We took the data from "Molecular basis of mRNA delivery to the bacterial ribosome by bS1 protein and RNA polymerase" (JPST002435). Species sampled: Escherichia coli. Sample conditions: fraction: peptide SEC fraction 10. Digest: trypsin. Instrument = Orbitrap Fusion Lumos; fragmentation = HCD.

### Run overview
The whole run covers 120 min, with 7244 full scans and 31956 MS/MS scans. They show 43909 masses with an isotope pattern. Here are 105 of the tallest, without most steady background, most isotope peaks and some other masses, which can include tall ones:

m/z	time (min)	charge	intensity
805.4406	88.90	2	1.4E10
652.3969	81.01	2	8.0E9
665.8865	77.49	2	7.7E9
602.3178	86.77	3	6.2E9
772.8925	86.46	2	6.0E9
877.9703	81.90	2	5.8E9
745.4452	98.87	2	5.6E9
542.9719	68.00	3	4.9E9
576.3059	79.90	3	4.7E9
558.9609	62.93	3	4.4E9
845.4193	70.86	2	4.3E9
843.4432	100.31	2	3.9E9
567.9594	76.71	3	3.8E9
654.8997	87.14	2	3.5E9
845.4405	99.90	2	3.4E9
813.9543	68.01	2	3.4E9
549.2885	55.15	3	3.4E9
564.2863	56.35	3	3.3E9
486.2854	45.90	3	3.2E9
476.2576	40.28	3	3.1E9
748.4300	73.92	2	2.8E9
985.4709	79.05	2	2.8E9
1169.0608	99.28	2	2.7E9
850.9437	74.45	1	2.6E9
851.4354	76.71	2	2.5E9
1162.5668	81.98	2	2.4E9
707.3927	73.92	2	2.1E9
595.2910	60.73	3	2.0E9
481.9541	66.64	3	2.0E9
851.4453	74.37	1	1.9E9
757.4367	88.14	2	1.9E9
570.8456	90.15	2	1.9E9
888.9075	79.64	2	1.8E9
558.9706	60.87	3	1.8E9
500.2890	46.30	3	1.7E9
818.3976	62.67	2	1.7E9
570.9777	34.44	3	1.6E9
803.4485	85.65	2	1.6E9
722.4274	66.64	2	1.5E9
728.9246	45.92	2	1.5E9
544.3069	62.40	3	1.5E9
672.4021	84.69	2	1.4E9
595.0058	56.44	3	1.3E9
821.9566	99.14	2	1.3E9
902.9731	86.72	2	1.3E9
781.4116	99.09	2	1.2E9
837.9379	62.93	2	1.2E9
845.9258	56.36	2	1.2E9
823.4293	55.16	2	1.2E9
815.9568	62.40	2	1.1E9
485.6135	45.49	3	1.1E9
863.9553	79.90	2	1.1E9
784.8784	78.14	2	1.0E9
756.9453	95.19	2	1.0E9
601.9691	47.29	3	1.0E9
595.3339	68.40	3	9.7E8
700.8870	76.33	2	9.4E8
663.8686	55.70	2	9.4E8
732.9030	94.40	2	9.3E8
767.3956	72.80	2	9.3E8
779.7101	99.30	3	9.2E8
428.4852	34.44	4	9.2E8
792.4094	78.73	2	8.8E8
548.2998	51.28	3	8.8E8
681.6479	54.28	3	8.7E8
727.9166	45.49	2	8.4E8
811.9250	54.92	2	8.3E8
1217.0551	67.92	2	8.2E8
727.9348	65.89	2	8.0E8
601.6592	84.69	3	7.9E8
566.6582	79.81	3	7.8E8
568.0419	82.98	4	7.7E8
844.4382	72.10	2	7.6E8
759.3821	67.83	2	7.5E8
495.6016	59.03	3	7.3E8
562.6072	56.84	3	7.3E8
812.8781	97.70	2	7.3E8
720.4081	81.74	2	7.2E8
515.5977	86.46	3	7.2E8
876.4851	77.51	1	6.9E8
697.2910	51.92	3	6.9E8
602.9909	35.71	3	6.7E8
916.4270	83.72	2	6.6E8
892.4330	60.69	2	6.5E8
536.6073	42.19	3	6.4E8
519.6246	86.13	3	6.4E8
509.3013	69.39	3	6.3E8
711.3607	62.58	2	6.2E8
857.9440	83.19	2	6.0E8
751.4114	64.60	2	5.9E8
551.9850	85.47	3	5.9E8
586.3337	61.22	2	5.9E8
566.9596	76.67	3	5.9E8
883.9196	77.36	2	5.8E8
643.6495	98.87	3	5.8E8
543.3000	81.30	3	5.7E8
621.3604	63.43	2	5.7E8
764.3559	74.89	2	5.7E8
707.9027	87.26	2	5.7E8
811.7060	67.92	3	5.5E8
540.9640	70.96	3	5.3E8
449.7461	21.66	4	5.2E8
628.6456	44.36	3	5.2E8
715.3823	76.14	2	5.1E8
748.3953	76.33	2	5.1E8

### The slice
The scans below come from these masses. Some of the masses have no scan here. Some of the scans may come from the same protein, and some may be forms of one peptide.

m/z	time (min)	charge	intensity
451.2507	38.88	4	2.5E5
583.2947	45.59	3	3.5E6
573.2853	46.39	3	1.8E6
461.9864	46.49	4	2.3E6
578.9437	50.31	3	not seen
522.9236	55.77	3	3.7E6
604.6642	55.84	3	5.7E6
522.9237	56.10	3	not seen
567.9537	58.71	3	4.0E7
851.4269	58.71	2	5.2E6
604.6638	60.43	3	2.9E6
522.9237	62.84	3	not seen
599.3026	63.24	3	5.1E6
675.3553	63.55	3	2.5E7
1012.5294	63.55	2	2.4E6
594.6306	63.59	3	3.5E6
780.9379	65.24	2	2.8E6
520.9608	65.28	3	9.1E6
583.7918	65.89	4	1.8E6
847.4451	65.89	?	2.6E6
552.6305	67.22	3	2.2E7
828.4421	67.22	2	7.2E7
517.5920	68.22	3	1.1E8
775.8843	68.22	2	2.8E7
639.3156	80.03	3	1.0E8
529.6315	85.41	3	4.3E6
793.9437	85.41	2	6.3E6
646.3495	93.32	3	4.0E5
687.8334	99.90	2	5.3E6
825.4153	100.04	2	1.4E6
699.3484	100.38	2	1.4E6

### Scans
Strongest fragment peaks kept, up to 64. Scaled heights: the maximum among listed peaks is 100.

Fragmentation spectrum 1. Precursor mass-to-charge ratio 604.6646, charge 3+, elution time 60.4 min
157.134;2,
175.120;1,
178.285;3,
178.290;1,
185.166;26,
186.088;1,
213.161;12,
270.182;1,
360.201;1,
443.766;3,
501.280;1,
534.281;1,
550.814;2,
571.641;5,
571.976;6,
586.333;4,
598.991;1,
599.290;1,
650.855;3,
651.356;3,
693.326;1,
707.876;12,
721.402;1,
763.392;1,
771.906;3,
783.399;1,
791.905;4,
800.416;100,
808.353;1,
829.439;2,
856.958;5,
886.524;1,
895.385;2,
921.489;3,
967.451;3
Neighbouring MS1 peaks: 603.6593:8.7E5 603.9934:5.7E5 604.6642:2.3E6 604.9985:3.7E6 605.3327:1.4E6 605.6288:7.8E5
First choice: VIGQNEAVDAVSNAIRR (near certain, 99%)
Protein: Chaperone protein ClpB (clpB, P63285)
Annotated peaks: 175.120 is y1; 185.166 is a2; 186.088 is internal-GQ; 213.161 is b2; 270.182 is b3; 443.766 is y8++; 501.280 is y9++; 550.814 is y10++; 571.641 is y16+++; 571.976 is y16+++ M+1; 586.333 is y11++; 598.991 is parent-NH3+++; 650.855 is y12++; 651.356 is y12++ M+1; 707.876 is y13++; 763.392 is y14-NH3++; 771.906 is y14++; 791.905 is y15-NH3++; 800.416 is y15++; 856.958 is y16++; 886.524 is y8

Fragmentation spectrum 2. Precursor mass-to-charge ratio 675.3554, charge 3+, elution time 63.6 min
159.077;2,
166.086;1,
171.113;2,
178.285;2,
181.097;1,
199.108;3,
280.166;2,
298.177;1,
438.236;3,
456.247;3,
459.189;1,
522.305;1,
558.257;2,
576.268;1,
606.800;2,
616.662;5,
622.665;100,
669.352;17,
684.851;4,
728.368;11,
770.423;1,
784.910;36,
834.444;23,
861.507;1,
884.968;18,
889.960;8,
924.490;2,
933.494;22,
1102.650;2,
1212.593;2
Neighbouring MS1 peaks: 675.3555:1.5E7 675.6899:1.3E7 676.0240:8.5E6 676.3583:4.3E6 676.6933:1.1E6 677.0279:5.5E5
First choice: GTPTVISRPESEFTAIYR (near certain, 99%)
Protein: Iron-sulfur cluster carrier protein (mrp, P0AF08)
Annotated peaks: 159.077 is b2; 171.113 is internal-TP-CO; 181.097 is internal-TP-H2O; 199.108 is internal-TP; 280.166 is internal-PTV-H2O; 298.177 is internal-PTV; 438.236 is b5-H2O; 456.247 is b5; 522.305 is y4; 606.800 is y10++; 622.665 is y16+++; 669.352 is parent-H2O+++; 684.851 is y11++; 728.368 is y12++; 770.423 is y6; 784.910 is y13++; 834.444 is y14++; 884.968 is y15++; 924.490 is y16-H2O++; 933.494 is y16++; 1212.593 is y10

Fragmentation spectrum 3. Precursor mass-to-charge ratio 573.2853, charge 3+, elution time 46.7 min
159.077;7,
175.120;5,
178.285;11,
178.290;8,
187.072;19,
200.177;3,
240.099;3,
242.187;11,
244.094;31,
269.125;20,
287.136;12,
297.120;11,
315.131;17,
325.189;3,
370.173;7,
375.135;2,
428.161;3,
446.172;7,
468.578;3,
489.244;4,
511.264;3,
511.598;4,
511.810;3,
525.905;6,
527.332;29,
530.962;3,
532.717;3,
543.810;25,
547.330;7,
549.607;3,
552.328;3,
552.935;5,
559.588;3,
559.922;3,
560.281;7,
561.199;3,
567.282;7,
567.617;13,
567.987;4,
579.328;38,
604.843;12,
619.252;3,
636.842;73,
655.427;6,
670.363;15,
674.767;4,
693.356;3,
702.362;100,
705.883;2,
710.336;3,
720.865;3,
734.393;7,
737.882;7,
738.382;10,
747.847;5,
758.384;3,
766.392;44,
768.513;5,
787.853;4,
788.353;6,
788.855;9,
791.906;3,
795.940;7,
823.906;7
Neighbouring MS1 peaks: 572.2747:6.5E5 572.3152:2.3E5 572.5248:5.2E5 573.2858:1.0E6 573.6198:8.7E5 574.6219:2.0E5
First choice: ADGAMDAGNM[Oxidation]LKPALAR (near certain, 99%)
Protein: Chaperone protein ClpB (clpB, P63285)
Annotated peaks: 159.077 is a2; 175.120 is y1; 187.072 is b2; 242.187 is internal-LK; 244.094 is b3; 287.136 is a4; 297.120 is b4-H2O; 315.131 is b4; 375.135 is internal-DGAM; 428.161 is b5-H2O; 446.172 is b5; 511.264 is y15+++; 511.598 is y15+++ M+1; 511.810 is y10-CH4SO++; 527.332 is y5; 543.810 is y10++; 547.330 is y11-CH4SO++; 549.607 is y16+++; 561.199 is b6; 567.282 is parent-H2O+++; 567.617 is parent-H2O+++ M+1; 579.328 is y11++; 604.843 is y12-CH4SO++; 636.842 is y12++; 655.427 is y6; 670.363 is y13-CH4SO++; 693.356 is y13-H2O++; 702.362 is y13++; 705.883 is y14-CH4SO++; 734.393 is y15-CH4SO++; 737.882 is y14++; 738.382 is y14++ M+1; 766.392 is y15++; 768.513 is y7; 791.906 is y16-CH4SO++; 823.906 is y16++

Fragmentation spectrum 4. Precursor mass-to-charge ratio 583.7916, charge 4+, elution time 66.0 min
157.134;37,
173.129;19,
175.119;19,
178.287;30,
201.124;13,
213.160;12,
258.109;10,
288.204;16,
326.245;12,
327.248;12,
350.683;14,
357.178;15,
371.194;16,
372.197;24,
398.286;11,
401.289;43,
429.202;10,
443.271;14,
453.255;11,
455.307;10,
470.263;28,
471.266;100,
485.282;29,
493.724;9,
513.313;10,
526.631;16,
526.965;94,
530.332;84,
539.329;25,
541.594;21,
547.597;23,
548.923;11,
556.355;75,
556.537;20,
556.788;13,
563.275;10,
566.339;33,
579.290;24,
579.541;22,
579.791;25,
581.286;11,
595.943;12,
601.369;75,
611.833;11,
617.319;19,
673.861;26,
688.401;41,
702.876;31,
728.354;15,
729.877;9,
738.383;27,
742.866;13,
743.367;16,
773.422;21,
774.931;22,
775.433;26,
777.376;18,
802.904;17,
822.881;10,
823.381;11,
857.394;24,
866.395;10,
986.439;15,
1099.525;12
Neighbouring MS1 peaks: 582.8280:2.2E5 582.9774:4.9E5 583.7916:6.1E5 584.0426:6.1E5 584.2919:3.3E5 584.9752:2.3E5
First choice: VWHSAFEELKEQC[Carbamidomethyl]SAELLR (near certain, 99%)
Protein: Iron-sulfur cluster carrier protein (mrp, P0AF08)
Annotated peaks: 175.119 is y1; 288.204 is y2; 401.289 is y3; 429.202 is b7++; 493.724 is b8++; 530.332 is y4; 548.923 is b13+++; 563.275 is b5-H2O; 579.290 is parent-H2O++++; 579.541 is parent-NH3++++; 579.791 is parent-NH3++++ M+1; 581.286 is b5; 601.369 is y5; 617.319 is y10++; 673.861 is y11++; 688.401 is y6; 728.354 is b6; 738.383 is y12++; 742.866 is b12++; 743.367 is b12++ M+1; 802.904 is y13++; 822.881 is b13++; 823.381 is b13++ M+1; 857.394 is b7; 866.395 is b14++; 986.439 is b8; 1099.525 is b9

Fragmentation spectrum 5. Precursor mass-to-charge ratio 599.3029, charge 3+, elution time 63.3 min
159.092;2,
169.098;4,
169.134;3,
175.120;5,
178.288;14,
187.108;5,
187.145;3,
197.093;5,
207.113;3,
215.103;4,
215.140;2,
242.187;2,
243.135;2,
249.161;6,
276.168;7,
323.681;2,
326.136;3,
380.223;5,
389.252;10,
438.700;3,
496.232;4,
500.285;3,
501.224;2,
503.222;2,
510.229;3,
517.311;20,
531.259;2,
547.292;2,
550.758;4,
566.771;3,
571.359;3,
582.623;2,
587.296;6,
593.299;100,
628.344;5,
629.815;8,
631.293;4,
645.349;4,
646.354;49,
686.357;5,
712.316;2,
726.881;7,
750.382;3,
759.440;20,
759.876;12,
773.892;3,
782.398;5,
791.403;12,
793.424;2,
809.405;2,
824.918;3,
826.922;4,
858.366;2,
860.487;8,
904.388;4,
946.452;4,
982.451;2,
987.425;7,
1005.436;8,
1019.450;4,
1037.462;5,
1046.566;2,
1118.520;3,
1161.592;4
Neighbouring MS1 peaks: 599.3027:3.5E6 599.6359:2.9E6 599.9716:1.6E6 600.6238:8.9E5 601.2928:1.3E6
First choice: E[Methyl]AEYKDWTIEQITR (very likely, 90%)
Protein: Tryptophanase (tnaA, Q8XB34)
Annotated peaks: 159.092 is imm(W); 175.120 is y1; 187.108 is a2; 187.145 is internal-TI-CO; 197.093 is b2-H2O; 215.103 is b2; 215.140 is internal-TI; 243.135 is internal-IE; 276.168 is y2; 323.681 is y5++; 326.136 is b3-H2O; 380.223 is y6++; 389.252 is y3; 500.285 is y4-NH3; 510.229 is b8-H2O++; 517.311 is y4; 531.259 is internal-KDWT; 566.771 is b9-H2O++; 593.299 is parent-H2O+++; 628.344 is y5-H2O; 631.293 is b10-H2O++; 645.349 is y10++; 646.354 is y5; 726.881 is y11++; 759.440 is y6; 782.398 is y12-H2O++; 791.403 is y12++; 826.922 is y13++; 860.487 is y7; 1019.450 is b8-H2O; 1037.462 is b8; 1046.566 is y8; 1161.592 is y9

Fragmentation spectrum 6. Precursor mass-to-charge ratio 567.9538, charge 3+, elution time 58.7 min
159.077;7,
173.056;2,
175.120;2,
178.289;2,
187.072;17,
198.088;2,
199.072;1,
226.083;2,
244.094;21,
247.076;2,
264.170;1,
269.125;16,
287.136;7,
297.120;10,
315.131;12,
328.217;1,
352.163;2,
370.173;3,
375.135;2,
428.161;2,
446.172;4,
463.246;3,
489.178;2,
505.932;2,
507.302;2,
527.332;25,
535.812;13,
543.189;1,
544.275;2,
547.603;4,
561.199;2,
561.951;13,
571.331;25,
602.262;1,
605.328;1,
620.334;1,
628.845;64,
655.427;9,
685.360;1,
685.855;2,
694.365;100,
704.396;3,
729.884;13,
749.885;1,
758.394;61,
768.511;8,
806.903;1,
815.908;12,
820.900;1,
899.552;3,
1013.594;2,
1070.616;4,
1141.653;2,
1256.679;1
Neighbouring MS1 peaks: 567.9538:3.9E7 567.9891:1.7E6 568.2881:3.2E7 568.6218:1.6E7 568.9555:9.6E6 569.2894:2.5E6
Against scan 3, this peptide measures about 15.99 Da lighter. The peaks in common include that scan's b3, b4, b5, b6, y1, y5, y6 and y7. Moved by the same mass, divided by the ion's charge: that scan's y10++ to 535.812, y11++ to 571.331, y12++ to 628.845, y13++ to 694.365, y14++ to 729.884.
First choice: ADGAMDAGNMLKPALAR (near certain, 99%)
Protein: Chaperone protein ClpB (clpB, P63285)
Annotated peaks: 159.077 is a2; 173.056 is internal-DG; 175.120 is y1; 187.072 is b2; 226.083 is b3-H2O; 244.094 is b3; 247.076 is internal-MD; 264.170 is y5++; 287.136 is a4; 297.120 is b4-H2O; 315.131 is b4; 328.217 is y6++; 375.135 is internal-DGAM; 428.161 is b5-H2O; 446.172 is b5; 505.932 is y15+++; 507.302 is y9++; 527.332 is y5; 535.812 is y10++; 543.189 is b6-H2O; 544.275 is y16+++; 561.199 is b6; 561.951 is parent-H2O+++; 571.331 is y11++; 620.334 is y12-NH3++; 628.845 is y12++; 655.427 is y6; 685.360 is y13-H2O++; 685.855 is y13-NH3++; 694.365 is y13++; 729.884 is y14++; 749.885 is y15-NH3++; 758.394 is y15++; 768.511 is y7; 806.903 is y16-H2O++; 815.908 is y16++; 899.552 is y8; 1013.594 is y9; 1070.616 is y10; 1141.653 is y11; 1256.679 is y12

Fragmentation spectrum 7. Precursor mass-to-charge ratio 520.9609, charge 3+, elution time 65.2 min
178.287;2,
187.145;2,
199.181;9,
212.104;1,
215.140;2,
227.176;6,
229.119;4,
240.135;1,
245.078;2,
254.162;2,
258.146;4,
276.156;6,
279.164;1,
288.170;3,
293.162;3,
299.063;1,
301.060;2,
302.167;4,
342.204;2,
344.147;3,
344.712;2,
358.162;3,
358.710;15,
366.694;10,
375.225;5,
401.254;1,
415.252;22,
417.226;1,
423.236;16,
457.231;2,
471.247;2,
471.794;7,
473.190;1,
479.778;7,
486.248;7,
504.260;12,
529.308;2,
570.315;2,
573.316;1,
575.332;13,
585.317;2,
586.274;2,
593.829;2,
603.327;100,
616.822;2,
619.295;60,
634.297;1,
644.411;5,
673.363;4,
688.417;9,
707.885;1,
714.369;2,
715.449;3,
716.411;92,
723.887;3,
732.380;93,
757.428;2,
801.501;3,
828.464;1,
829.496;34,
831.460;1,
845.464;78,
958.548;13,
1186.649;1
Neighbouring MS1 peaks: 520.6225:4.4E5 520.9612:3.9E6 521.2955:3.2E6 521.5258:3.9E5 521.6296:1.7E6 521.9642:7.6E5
First choice: RPYSVILLDEVEK (near certain, 99%)
Protein: Chaperone protein ClpB (clpB, P63285)
Annotated peaks: 199.181 is internal-IL-CO; 227.176 is internal-IL; 229.119 is internal-LD; 245.078 is internal-DE; 254.162 is b2; 258.146 is y2-H2O; 276.156 is y2; 293.162 is b5-H2O++; 302.167 is b5++; 342.204 is internal-LLD; 344.147 is internal-DEV; 358.162 is internal-LDE; 358.710 is b6++; 366.694 is y6++; 375.225 is y3; 415.252 is b7++; 417.226 is b3; 423.236 is y7++; 457.231 is internal-LDEV; 471.247 is internal-LLDE; 471.794 is b8++; 473.190 is internal-DEVE; 479.778 is y8++; 486.248 is b4-H2O; 504.260 is b4; 529.308 is b9++; 575.332 is a5; 585.317 is b5-H2O; 593.829 is b10++; 603.327 is b5; 619.295 is y5; 688.417 is a6; 707.885 is b12++; 714.369 is y6-H2O; 716.411 is b6; 732.380 is y6; 801.501 is a7; 829.496 is b7; 845.464 is y7; 958.548 is y8; 1186.649 is b10

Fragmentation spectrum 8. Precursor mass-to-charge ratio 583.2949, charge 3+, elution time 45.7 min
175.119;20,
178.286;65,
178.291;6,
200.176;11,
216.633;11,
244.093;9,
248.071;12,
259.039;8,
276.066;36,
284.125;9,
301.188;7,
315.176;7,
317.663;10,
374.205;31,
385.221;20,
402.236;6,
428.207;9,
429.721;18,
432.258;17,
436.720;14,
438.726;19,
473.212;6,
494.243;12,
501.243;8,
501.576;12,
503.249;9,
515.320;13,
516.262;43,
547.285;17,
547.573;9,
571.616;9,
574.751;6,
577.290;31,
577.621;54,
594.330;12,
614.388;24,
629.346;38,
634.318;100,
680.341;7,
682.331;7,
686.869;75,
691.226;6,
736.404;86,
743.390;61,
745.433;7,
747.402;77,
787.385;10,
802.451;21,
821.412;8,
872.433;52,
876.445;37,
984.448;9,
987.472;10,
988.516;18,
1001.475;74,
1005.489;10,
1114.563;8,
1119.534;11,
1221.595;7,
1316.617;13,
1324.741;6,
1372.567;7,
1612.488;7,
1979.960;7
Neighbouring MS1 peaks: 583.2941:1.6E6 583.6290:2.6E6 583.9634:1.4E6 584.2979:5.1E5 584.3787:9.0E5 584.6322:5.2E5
First choice: RLDMLNEELSDKER (near certain, 99%)
Protein: Chaperone protein ClpB (clpB, P63285)
Annotated peaks: 175.119 is y1; 216.633 is y3++; 244.093 is internal-NE; 315.176 is b5++; 317.663 is y5++; 374.205 is y6++; 385.221 is b3; 428.207 is b7-NH3++; 429.721 is y7-H2O++; 432.258 is y3; 436.720 is b7++; 438.726 is y7++; 494.243 is y8-H2O++; 501.243 is b8++; 503.249 is y8++; 516.262 is b4; 547.285 is y4; 577.290 is parent-H2O+++; 577.621 is parent-NH3+++; 629.346 is b5; 634.318 is y5; 682.331 is y11++; 743.390 is b6; 747.402 is y6; 787.385 is b13++; 872.433 is b7; 876.445 is y7; 984.448 is b8-NH3; 987.472 is y8-H2O; 1001.475 is b8; 1005.489 is y8; 1114.563 is b9; 1119.534 is y9; 1316.617 is b11

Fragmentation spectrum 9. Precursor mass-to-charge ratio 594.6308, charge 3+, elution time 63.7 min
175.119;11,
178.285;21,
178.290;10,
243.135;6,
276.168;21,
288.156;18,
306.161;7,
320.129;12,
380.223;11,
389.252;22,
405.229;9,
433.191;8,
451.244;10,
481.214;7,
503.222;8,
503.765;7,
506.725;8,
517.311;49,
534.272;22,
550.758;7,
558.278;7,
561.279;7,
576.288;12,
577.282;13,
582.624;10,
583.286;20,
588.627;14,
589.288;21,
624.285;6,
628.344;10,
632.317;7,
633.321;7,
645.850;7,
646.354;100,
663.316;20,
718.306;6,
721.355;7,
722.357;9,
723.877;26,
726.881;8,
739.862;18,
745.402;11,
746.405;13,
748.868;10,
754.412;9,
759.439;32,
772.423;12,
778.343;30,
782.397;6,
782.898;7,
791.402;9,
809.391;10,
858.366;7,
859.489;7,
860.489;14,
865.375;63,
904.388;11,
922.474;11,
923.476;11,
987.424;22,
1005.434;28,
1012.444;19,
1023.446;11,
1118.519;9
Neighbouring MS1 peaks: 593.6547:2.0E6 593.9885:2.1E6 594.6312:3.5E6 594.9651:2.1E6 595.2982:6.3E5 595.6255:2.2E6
Relative to scan 5, this peptide measures about 14.02 Da lighter. Shared peaks include scan 5's y3, y4, y5, y6, y6++, y7, y11++ and y12++. Moved by the same mass: that scan's b8 to 1023.446.
First choice: EAEYKDWTIEQITR (near certain, 99%)
Protein: Tryptophanase (tnaA, Q8XB34)
Annotated peaks: 175.119 is y1; 243.135 is internal-IE; 276.168 is y2; 380.223 is y6++; 389.252 is y3; 503.222 is b8-H2O++; 517.311 is y4; 588.627 is parent-H2O+++; 624.285 is b10-H2O++; 628.344 is y5-H2O; 646.354 is y5; 718.306 is b6-H2O; 726.881 is y11++; 759.439 is y6; 782.397 is y12-H2O++; 782.898 is y12-H2O++ M+1; 791.402 is y12++; 860.489 is y7; 904.388 is b7-H2O; 1005.434 is b8-H2O; 1023.446 is b8; 1118.519 is b9-H2O
Another precursor seems to contribute: QKVDLSTFSDEEVMR, 3+, precursor 595.29. Ions: 306.161 is y2; 405.229 is y3; 534.272 is y4; 663.316 is y5; 772.423 is b7; 778.343 is y6; 865.375 is y7; 1012.444 is y8

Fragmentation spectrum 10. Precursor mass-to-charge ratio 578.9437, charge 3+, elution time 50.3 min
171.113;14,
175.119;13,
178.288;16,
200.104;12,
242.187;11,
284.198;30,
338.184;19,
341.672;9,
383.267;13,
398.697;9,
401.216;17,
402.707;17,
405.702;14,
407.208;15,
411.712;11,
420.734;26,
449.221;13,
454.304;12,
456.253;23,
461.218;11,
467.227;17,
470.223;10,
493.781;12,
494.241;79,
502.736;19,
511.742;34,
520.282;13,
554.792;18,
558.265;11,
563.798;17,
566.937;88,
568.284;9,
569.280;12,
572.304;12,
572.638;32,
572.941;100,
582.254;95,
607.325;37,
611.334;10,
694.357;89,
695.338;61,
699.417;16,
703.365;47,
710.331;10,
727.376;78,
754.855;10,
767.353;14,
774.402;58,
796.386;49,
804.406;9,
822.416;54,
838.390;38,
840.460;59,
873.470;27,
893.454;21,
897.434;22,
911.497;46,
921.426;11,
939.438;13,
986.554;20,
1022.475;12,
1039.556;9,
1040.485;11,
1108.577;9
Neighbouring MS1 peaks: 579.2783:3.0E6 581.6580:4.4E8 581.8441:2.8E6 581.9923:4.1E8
First choice: GE[Methyl]LHC[Carbamidomethyl]VGATTLDEYR (likely, 80%)
Protein: Chaperone protein ClpB (clpB, P63285), if the peptide is right
Annotated peaks: 175.119 is y1; 338.184 is y2; 398.697 is y6++; 449.221 is y7++; 461.218 is b9-H2O++; 467.227 is y3; 470.223 is b9++; 511.742 is b10-H2O++; 568.284 is b11-H2O++; 572.941 is parent-H2O+++; 582.254 is y4; 695.338 is y5; 710.331 is b6; 767.353 is b7; 796.386 is y6; 838.390 is b8; 897.434 is y7; 921.426 is b9-H2O; 939.438 is b9; 1022.475 is b10-H2O; 1040.485 is b10

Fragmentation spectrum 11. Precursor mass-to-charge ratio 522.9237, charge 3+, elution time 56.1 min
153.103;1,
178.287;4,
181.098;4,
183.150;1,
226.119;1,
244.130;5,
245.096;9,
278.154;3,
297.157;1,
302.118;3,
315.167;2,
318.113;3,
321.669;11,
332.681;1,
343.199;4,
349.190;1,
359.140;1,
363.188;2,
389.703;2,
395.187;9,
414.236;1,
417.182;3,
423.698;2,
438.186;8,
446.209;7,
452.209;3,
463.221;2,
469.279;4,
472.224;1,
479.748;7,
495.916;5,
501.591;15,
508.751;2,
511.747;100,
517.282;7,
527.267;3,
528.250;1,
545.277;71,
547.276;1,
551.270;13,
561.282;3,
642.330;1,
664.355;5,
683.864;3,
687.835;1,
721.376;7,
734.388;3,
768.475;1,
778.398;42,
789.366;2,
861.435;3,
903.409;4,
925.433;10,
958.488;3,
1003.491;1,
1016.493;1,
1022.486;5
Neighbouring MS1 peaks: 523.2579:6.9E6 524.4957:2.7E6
First choice: KDAMVPM[Oxidation]GGLLC[Carbamidomethyl]MK (near certain, 99%)
Protein: Tryptophanase (tnaA, Q8XB34)
Annotated peaks: 226.119 is b2-H2O; 244.130 is b2; 245.096 is internal-PM[Oxidation]; 278.154 is y2; 297.157 is b3-H2O; 302.118 is internal-PM[Oxidation]G; 315.167 is b3; 318.113 is internal-DAM; 321.669 is b6++; 332.681 is y5++; 359.140 is internal-PM[Oxidation]GG; 389.703 is y7++; 395.187 is b7++; 417.182 is internal-DAMV; 423.698 is b8++; 438.186 is y3; 446.209 is b4; 452.209 is b9++; 463.221 is y8++; 472.224 is internal-PM[Oxidation]GGL; 479.748 is y9-CH4SO++; 501.591 is parent-CH4SO+++; 508.751 is b10++; 511.747 is y9++; 517.282 is a5; 527.267 is b5-H2O; 528.250 is b5-NH3; 545.277 is b5; 551.270 is y4; 561.282 is y10++; 642.330 is b6; 664.355 is y5; 721.376 is y6; 778.398 is y7; 789.366 is b7; 861.435 is y8-CH4SO; 903.409 is b9; 925.433 is y8; 958.488 is y9-CH4SO; 1016.493 is b10; 1022.486 is y9

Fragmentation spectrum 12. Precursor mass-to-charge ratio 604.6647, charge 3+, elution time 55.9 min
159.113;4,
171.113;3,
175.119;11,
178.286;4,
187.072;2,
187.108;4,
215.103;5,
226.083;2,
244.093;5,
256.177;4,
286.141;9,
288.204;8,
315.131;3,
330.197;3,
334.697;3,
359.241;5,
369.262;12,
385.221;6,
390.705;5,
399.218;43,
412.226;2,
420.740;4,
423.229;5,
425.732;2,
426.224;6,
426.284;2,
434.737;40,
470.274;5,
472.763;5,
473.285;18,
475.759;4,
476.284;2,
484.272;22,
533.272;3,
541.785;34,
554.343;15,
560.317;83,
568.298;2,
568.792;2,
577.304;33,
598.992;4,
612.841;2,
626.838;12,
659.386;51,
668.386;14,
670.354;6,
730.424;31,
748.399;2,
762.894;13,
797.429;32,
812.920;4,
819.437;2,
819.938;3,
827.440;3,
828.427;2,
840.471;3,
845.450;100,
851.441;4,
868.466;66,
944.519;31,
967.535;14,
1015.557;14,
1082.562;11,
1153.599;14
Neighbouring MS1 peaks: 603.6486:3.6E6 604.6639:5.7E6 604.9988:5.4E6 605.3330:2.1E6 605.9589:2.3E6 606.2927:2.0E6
First choice: RVIGQNEAVDAVSNAIR (near certain, 99%)
Protein: Chaperone protein ClpB (clpB, P63285)
Annotated peaks: 159.113 is internal-VS-CO; 171.113 is internal-IG; 175.119 is y1; 187.072 is internal-DA; 187.108 is internal-VS; 215.103 is internal-VD; 226.083 is internal-NE-H2O; 244.093 is internal-NE; 256.177 is b2; 286.141 is internal-AVD; 288.204 is y2; 315.131 is internal-NEA; 330.197 is y6++; 334.697 is b6++; 359.241 is y3; 369.262 is b3; 390.705 is b7-NH3++; 399.218 is b7++; 423.229 is y8++; 425.732 is b8-H2O++; 426.224 is b8-NH3++; 426.284 is b4; 434.737 is b8++; 472.763 is y9++; 473.285 is y4; 475.759 is b9-NH3++; 484.272 is b9++; 533.272 is b10-NH3++; 541.785 is b10++; 554.343 is b5; 560.317 is y5; 568.298 is b11-H2O++; 568.792 is b11-NH3++; 577.304 is b11++; 598.992 is parent-NH3+++; 626.838 is b12++; 659.386 is y6; 668.386 is b6; 670.354 is b13++; 730.424 is y7; 762.894 is b15++; 797.429 is b7; 819.437 is b16++; 819.938 is b16++ M+1; 827.440 is y8-H2O; 840.471 is a8; 845.450 is y8; 851.441 is b8-NH3; 868.466 is b8; 944.519 is y9; 967.535 is b9; 1015.557 is y10; 1082.562 is b10; 1153.599 is b11

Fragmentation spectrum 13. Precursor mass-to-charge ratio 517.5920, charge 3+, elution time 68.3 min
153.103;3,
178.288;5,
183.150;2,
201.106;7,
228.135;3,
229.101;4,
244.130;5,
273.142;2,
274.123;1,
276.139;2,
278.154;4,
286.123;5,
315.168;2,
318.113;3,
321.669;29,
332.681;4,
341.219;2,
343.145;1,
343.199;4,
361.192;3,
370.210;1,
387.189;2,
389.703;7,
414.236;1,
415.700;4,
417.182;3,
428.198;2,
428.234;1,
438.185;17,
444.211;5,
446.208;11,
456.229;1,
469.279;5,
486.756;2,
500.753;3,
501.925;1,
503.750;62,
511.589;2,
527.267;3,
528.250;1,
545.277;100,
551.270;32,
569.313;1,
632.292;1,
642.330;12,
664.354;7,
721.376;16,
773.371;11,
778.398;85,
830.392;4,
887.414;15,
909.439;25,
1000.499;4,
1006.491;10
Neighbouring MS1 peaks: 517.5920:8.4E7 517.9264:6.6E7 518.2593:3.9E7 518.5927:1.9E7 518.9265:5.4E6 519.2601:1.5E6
Compared with scan 11, the neutral mass is about 16.00 Da lighter. Recurring here: that scan's y2, y3, y4, y5, y5++, y6, y7 and y7++. Moved by the same mass, divided by the ion's charge: that scan's b7 to 773.371, b7++ to 387.189, b8++ to 415.700, b9 to 887.414, b9++ to 444.211.
First choice: KDAMVPMGGLLC[Carbamidomethyl]MK (near certain, 99%)
Protein: Tryptophanase (tnaA, Q8XB34)
Annotated peaks: 201.106 is internal-PM-CO; 228.135 is internal-GGL; 229.101 is internal-PM; 244.130 is b2; 273.142 is b5++; 274.123 is internal-LC[Carbamidomethyl]; 276.139 is y4++; 278.154 is y2; 286.123 is internal-PMG; 315.168 is b3; 318.113 is internal-DAM; 321.669 is b6++; 332.681 is y5++; 341.219 is internal-GGLL; 343.145 is internal-PMGG; 361.192 is y6++; 387.189 is b7++; 389.703 is y7++; 415.700 is b8++; 417.182 is internal-DAMV; 428.198 is b4-H2O; 438.185 is y3; 444.211 is b9++; 446.208 is b4; 456.229 is internal-PMGGL; 500.753 is b10++; 503.750 is y9++; 511.589 is parent-H2O+++; 527.267 is b5-H2O; 528.250 is b5-NH3; 545.277 is b5; 551.270 is y4; 569.313 is internal-PMGGLL; 642.330 is b6; 664.354 is y5; 721.376 is y6; 773.371 is b7; 778.398 is y7; 830.392 is b8; 887.414 is b9; 909.439 is y8; 1000.499 is b10; 1006.491 is y9

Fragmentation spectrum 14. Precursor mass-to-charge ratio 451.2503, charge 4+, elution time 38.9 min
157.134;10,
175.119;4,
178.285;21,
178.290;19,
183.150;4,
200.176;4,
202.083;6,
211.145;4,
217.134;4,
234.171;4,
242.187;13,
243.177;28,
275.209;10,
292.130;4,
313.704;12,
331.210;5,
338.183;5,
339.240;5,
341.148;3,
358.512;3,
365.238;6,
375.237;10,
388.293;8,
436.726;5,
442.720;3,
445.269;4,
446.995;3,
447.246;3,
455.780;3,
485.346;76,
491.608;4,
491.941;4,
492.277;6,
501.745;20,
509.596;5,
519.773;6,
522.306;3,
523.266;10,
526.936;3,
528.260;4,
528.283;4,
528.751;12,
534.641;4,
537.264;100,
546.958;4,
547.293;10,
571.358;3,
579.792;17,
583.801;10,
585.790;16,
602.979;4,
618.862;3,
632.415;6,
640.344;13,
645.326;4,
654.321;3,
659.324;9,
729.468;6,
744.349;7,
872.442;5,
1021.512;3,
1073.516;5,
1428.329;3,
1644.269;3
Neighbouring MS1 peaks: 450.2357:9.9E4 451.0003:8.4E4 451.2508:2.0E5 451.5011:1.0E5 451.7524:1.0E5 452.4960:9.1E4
First choice: SNKPFHYQAPFPLKK (near certain, 99%)
Protein: Fumarate hydratase class I, aerobic (fumA, Q8X4P8)
Annotated peaks: 183.150 is internal-PL-CO; 202.083 is b2; 211.145 is internal-PL; 242.187 is internal-LK; 243.177 is y4++; 275.209 is y2; 292.130 is internal-YQ; 339.240 is internal-PLK; 358.512 is b9+++; 365.238 is y6++; 388.293 is y3; 446.995 is parent-NH3++++; 447.246 is parent-NH3++++ M+1; 485.346 is y4; 491.608 is y12+++; 491.941 is y12+++ M+1; 492.277 is y12+++ M+2; 501.745 is b8++; 528.260 is b9-H2O++; 528.751 is b9-NH3++; 537.264 is b9++; 585.790 is b10++; 632.415 is y5; 659.324 is b11++; 729.468 is y6; 744.349 is internal-PFHYQA; 1073.516 is b9

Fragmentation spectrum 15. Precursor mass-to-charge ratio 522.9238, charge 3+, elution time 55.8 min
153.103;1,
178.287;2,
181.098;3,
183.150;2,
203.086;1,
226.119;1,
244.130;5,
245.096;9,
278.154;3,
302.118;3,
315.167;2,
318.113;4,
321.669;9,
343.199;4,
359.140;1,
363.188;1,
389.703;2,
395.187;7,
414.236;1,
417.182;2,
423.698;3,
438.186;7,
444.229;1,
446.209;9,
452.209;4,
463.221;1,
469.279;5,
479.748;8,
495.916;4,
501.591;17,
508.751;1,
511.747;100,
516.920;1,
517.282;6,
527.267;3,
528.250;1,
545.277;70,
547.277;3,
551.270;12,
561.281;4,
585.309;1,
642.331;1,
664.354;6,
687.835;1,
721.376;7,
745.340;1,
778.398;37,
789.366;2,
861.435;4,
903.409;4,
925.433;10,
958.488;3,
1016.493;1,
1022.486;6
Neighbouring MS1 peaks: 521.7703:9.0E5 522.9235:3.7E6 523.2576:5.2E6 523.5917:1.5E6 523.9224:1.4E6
The same precursor as scan 11 and at about the same time. The peaks in common include that scan's y6, y7, y7++, y8, y8++, y9, y9++ and y10++.
First choice: KDAMVPM[Oxidation]GGLLC[Carbamidomethyl]MK (near certain, 99%)
Protein: Tryptophanase (tnaA, Q8XB34)
Annotated peaks: 203.086 is internal-AM; 226.119 is b2-H2O; 244.130 is b2; 245.096 is internal-PM[Oxidation]; 278.154 is y2; 302.118 is internal-PM[Oxidation]G; 315.167 is b3; 318.113 is internal-DAM; 321.669 is b6++; 359.140 is internal-PM[Oxidation]GG; 389.703 is y7++; 395.187 is b7++; 417.182 is internal-DAMV; 423.698 is b8++; 438.186 is y3; 444.229 is internal-GLLC[Carbamidomethyl]; 446.209 is b4; 452.209 is b9++; 463.221 is y8++; 479.748 is y9-CH4SO++; 501.591 is parent-CH4SO+++; 508.751 is b10++; 511.747 is y9++; 516.920 is parent-H2O+++; 517.282 is a5; 527.267 is b5-H2O; 528.250 is b5-NH3; 545.277 is b5; 551.270 is y4; 561.281 is y10++; 585.309 is internal-PM[Oxidation]GGLL; 642.331 is b6; 664.354 is y5; 721.376 is y6; 778.398 is y7; 789.366 is b7; 861.435 is y8-CH4SO; 903.409 is b9; 925.433 is y8; 958.488 is y9-CH4SO; 1016.493 is b10; 1022.486 is y9

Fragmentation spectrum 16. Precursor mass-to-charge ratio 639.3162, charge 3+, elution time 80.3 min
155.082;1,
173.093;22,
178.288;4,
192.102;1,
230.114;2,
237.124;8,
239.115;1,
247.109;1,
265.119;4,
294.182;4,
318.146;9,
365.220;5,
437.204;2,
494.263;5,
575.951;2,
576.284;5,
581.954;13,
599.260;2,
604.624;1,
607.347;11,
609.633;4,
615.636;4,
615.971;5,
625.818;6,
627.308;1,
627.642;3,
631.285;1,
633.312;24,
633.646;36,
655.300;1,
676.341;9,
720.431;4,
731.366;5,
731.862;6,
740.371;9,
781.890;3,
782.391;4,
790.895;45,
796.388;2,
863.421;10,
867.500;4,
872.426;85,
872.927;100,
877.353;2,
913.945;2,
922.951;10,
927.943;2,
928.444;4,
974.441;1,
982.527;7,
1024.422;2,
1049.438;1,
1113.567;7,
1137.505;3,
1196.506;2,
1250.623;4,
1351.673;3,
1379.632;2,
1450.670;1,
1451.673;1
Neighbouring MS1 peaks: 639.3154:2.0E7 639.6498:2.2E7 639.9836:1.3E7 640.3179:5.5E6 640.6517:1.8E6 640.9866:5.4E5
First choice: ATYTQTHMDFIIEAFK (near certain, 99%)
Protein: Tryptophanase (tnaA, Q8XB34)
Annotated peaks: 155.082 is b2-H2O; 173.093 is b2; 230.114 is internal-TQ; 237.124 is internal-TY-CO; 239.115 is internal-TH; 247.109 is internal-TY-H2O; 265.119 is internal-TY; 294.182 is y2; 318.146 is b3-H2O; 365.220 is y3; 437.204 is b4; 494.263 is y4; 581.954 is y14+++; 607.347 is y5; 615.636 is y15+++; 615.971 is y15+++ M+1; 625.818 is y10++; 633.312 is parent-H2O+++; 633.646 is parent-NH3+++; 655.300 is b11++; 676.341 is y11++; 720.431 is y6; 731.366 is y12-H2O++; 731.862 is y12-NH3++; 740.371 is y12++; 781.890 is y13-H2O++; 782.391 is y13-H2O++ M+1; 790.895 is y13++; 863.421 is y14-H2O++; 867.500 is y7; 872.426 is y14++; 872.927 is y14++ M+1; 913.945 is y15-H2O++; 922.951 is y15++; 982.527 is y8; 1049.438 is b9; 1113.567 is y9; 1196.506 is b10; 1250.623 is y10; 1351.673 is y11

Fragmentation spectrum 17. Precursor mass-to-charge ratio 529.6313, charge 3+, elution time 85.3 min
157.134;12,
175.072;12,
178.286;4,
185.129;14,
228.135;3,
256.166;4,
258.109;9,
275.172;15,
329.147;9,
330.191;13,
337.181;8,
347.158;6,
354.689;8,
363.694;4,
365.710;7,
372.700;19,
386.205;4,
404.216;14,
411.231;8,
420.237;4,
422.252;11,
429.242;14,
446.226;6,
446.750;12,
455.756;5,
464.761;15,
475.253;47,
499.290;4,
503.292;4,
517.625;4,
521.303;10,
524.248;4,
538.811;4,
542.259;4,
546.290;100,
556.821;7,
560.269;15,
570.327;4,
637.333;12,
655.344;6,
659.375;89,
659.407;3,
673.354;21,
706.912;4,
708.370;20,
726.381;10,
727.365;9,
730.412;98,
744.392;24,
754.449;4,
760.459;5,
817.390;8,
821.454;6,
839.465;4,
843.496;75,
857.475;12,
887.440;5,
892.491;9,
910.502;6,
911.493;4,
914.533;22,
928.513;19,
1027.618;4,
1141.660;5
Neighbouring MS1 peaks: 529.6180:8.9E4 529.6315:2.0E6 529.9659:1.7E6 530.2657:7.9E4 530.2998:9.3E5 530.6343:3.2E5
First choice: SSTAVNLALALAAEGAK (near certain, 99%)
Protein: Iron-sulfur cluster carrier protein (mrp, P0AF08)
Annotated peaks: 157.134 is internal-LA-CO; 175.072 is b2; 185.129 is internal-LA; 228.135 is internal-NL; 256.166 is internal-ALA; 258.109 is b3-H2O; 275.172 is y3; 329.147 is b4-H2O; 330.191 is y7++; 347.158 is b4; 365.710 is y8++; 386.205 is y4-H2O; 404.216 is y4; 422.252 is y9++; 446.226 is b5; 475.253 is y5; 542.259 is b6-H2O; 546.290 is y6; 560.269 is b6; 655.344 is b7-H2O; 659.375 is y7; 673.354 is b7; 706.912 is y15++; 726.381 is b8-H2O; 727.365 is b8-NH3; 730.412 is y8; 744.392 is b8; 839.465 is b9-H2O; 843.496 is y9; 857.475 is b9; 910.502 is b10-H2O; 911.493 is b10-NH3; 914.533 is y10; 928.513 is b10; 1027.618 is y11; 1141.660 is y12

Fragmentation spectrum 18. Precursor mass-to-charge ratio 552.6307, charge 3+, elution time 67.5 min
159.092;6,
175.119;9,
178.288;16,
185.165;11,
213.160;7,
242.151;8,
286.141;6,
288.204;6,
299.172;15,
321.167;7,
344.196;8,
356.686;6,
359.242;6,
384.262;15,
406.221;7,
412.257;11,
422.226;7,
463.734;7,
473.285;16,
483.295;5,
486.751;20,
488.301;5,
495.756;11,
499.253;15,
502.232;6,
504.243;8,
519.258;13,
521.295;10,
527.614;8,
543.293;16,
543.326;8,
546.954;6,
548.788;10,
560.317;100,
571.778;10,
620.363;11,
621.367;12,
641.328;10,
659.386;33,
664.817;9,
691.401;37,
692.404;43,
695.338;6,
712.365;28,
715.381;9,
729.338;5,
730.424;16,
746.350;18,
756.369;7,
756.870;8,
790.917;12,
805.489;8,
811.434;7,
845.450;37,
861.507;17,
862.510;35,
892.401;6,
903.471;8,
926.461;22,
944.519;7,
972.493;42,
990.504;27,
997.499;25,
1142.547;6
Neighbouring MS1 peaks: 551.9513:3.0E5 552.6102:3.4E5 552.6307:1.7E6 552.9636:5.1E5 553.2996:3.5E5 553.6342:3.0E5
Against scan 1, the neutral mass is about 156.10 Da lighter. The peaks in common include scan 1's b2 and y1. Moved by the same mass: that scan's y8 to 730.424 (y7 here).
First choice: VIGQNEAVDAVSNAIR (near certain, 99%)
Protein: Chaperone protein ClpB (clpB, P63285)
Annotated peaks: 175.119 is y1; 185.165 is a2; 213.160 is b2; 286.141 is internal-AVD; 288.204 is y2; 299.172 is internal-IGQ; 359.242 is y3; 473.285 is y4; 543.293 is y5-NH3; 546.954 is parent-NH3+++; 560.317 is y5; 641.328 is b6; 659.386 is y6; 695.338 is b7-NH3; 712.365 is b7; 730.424 is y7; 811.434 is b8; 845.450 is y8; 926.461 is b9; 944.519 is y9; 997.499 is b10

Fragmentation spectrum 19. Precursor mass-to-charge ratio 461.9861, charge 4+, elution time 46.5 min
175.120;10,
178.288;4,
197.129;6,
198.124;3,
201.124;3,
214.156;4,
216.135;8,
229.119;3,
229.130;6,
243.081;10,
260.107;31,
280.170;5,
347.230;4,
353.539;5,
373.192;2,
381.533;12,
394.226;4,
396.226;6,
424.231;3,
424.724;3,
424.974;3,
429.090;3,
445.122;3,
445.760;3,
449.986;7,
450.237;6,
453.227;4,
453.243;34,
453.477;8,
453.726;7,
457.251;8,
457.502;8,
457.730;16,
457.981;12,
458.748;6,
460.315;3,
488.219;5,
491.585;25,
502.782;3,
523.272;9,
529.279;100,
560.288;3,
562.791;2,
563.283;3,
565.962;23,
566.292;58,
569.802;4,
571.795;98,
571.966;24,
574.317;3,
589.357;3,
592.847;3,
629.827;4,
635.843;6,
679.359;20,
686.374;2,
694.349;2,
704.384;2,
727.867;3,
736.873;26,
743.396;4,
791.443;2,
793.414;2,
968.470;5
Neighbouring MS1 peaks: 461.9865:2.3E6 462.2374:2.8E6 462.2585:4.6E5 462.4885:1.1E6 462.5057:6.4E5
First choice: MQIDSKPEELDRLDR (near certain, 99%)
Protein: Chaperone protein ClpB (clpB, P63285)
Annotated peaks: 175.120 is y1; 198.124 is internal-SK-H2O; 201.124 is internal-ID-CO; 216.135 is internal-SK; 229.119 is internal-ID; 243.081 is b2-NH3; 260.107 is b2; 280.170 is y4++; 373.192 is b3; 381.533 is y9+++; 394.226 is y6++; 424.231 is y10+++; 450.237 is y7-NH3++; 453.243 is y11+++; 457.730 is parent-NH3++++; 457.981 is parent-NH3++++ M+1; 458.748 is y7++; 488.219 is b4; 491.585 is y12+++; 523.272 is y8++; 529.279 is y13+++; 562.791 is y9-H2O++; 563.283 is y9-NH3++; 571.795 is y9++; 571.966 is y14+++; 635.843 is y10++; 679.359 is y11++; 727.867 is y12-H2O++; 736.873 is y12++; 793.414 is y13++

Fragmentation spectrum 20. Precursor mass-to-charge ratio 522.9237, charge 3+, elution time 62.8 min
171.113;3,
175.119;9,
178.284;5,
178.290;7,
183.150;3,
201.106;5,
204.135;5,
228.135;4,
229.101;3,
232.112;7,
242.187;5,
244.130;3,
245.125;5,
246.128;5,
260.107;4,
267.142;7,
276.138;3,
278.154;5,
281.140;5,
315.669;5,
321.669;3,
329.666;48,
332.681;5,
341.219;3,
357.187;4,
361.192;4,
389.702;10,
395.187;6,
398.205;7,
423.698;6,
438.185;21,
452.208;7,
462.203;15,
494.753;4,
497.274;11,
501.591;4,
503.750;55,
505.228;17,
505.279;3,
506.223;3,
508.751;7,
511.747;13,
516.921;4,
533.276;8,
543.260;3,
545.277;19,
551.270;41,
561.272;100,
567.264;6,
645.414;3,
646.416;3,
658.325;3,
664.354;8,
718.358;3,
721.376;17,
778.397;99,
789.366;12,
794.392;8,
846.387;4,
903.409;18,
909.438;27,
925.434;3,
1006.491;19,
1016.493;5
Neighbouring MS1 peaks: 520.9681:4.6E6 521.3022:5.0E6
The same precursor as scan 11, but 7 min later. A modification may sit on another residue here, which would move the fragments between the two sites. Shared peaks include scan 11's y2, y3, y4, y5, y5++, y6, y7 and y7++.
First choice: KDAM[Oxidation]VPMGGLLC[Carbamidomethyl]MK (near certain, 99%)
Protein: Tryptophanase (tnaA, Q8XB34)
Annotated peaks: 171.113 is internal-GL; 201.106 is internal-PM-CO; 228.135 is internal-GGL; 229.101 is internal-PM; 244.130 is b2; 276.138 is y4++; 278.154 is y2; 281.140 is b5++; 329.666 is b6++; 332.681 is y5++; 341.219 is internal-GGLL; 361.192 is y6++; 389.702 is y7++; 395.187 is b7++; 398.205 is b4-CH4SO; 423.698 is b8++; 438.185 is y3; 452.208 is b9++; 462.203 is b4; 497.274 is b5-CH4SO; 501.591 is parent-CH4SO+++; 503.750 is y9++; 508.751 is b10++; 516.921 is parent-H2O+++; 533.276 is a5; 543.260 is b5-H2O; 551.270 is y4; 561.272 is b5; 658.325 is b6; 664.354 is y5; 721.376 is y6; 778.397 is y7; 789.366 is b7; 846.387 is b8; 903.409 is b9; 909.438 is y8; 1006.491 is y9; 1016.493 is b10

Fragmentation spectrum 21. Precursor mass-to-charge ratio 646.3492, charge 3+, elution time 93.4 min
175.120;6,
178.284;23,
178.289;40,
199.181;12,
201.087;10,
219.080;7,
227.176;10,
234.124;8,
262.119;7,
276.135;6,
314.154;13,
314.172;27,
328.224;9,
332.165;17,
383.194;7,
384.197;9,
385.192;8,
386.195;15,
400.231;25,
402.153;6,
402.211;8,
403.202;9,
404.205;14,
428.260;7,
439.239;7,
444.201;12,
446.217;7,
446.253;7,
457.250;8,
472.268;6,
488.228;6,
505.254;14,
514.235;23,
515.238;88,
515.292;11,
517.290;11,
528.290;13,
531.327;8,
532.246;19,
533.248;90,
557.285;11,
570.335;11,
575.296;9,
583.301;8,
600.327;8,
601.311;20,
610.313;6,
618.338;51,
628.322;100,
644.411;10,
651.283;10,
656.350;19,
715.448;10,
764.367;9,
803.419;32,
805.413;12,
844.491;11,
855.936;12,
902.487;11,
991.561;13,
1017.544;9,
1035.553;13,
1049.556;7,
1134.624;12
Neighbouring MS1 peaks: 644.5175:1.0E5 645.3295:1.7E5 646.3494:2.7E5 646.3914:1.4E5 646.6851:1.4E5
First choice: LLTPSQFTFVFQQPQR (near certain, 99%)
Protein: Ribonuclease P protein component (rnpA, Q8XB43)
Annotated peaks: 175.120 is y1; 199.181 is a2; 227.176 is b2; 328.224 is b3; 400.231 is y3; 402.211 is y6++; 528.290 is y4; 656.350 is y5; 803.419 is y6; 805.413 is y13++; 855.936 is y14++; 902.487 is y7; 1017.544 is b9-H2O; 1035.553 is b9; 1049.556 is y8; 1134.624 is b10

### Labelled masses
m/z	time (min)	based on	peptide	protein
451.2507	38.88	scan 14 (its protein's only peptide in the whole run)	SNKPFHYQAPFPLKK	fumA (rests on one peptide)
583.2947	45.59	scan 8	RLDMLNEELSDKER	clpB
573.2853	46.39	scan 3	ADGAMDAGNM[Oxidation]LKPALAR	clpB
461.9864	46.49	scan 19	MQIDSKPEELDRLDR	clpB
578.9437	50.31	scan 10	GE[Methyl]LHC[Carbamidomethyl]VGATTLDEYR (uncertain)	clpB, if the peptide is right
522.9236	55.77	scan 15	KDAMVPM[Oxidation]GGLLC[Carbamidomethyl]MK	tnaA
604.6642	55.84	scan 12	RVIGQNEAVDAVSNAIR	clpB
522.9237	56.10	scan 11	KDAMVPM[Oxidation]GGLLC[Carbamidomethyl]MK	tnaA
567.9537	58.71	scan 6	ADGAMDAGNMLKPALAR	clpB
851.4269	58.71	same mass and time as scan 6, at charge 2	ADGAMDAGNMLKPALAR	clpB
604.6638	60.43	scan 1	VIGQNEAVDAVSNAIRR	clpB
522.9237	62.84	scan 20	KDAM[Oxidation]VPMGGLLC[Carbamidomethyl]MK	tnaA
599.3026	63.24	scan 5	E[Methyl]AEYKDWTIEQITR	tnaA
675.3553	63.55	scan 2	GTPTVISRPESEFTAIYR	mrp
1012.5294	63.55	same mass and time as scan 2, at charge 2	GTPTVISRPESEFTAIYR	mrp
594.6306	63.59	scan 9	EAEYKDWTIEQITR	tnaA
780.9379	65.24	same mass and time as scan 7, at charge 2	RPYSVILLDEVEK	clpB
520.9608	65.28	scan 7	RPYSVILLDEVEK	clpB
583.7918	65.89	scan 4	VWHSAFEELKEQC[Carbamidomethyl]SAELLR	mrp
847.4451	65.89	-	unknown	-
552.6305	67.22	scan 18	VIGQNEAVDAVSNAIR	clpB
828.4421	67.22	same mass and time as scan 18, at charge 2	VIGQNEAVDAVSNAIR	clpB
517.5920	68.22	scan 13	KDAMVPMGGLLC[Carbamidomethyl]MK	tnaA
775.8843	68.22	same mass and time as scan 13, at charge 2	KDAMVPMGGLLC[Carbamidomethyl]MK	tnaA
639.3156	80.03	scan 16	ATYTQTHMDFIIEAFK	tnaA
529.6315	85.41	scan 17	SSTAVNLALALAAEGAK	mrp
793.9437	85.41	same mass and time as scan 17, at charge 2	SSTAVNLALALAAEGAK	mrp
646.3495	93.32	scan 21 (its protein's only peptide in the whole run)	LLTPSQFTFVFQQPQR	rnpA (rests on one peptide)
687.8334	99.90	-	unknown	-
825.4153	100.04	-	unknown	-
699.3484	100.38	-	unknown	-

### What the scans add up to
- Scans 1, 3, 6, 7, 8, 12, 18 and 19: 7 peptides of Chaperone protein ClpB (clpB, P63285). These scans cover residues 289-305, 403-417, 440-453, 569-586 and 669-681 of its 857 residues. Scan 10 may belong here too.
- Scans 2, 4 and 17: 3 peptides of Iron-sulfur cluster carrier protein (mrp, P0AF08). These scans cover residues 58-76, 122-138 and 326-343 of its 369 residues.
- Scans 5, 9, 11, 13, 15, 16 and 20: 3 peptides of Tryptophanase (tnaA, Q8XB34). These scans cover residues 242-255, 270-283 and 425-440 of its 471 residues.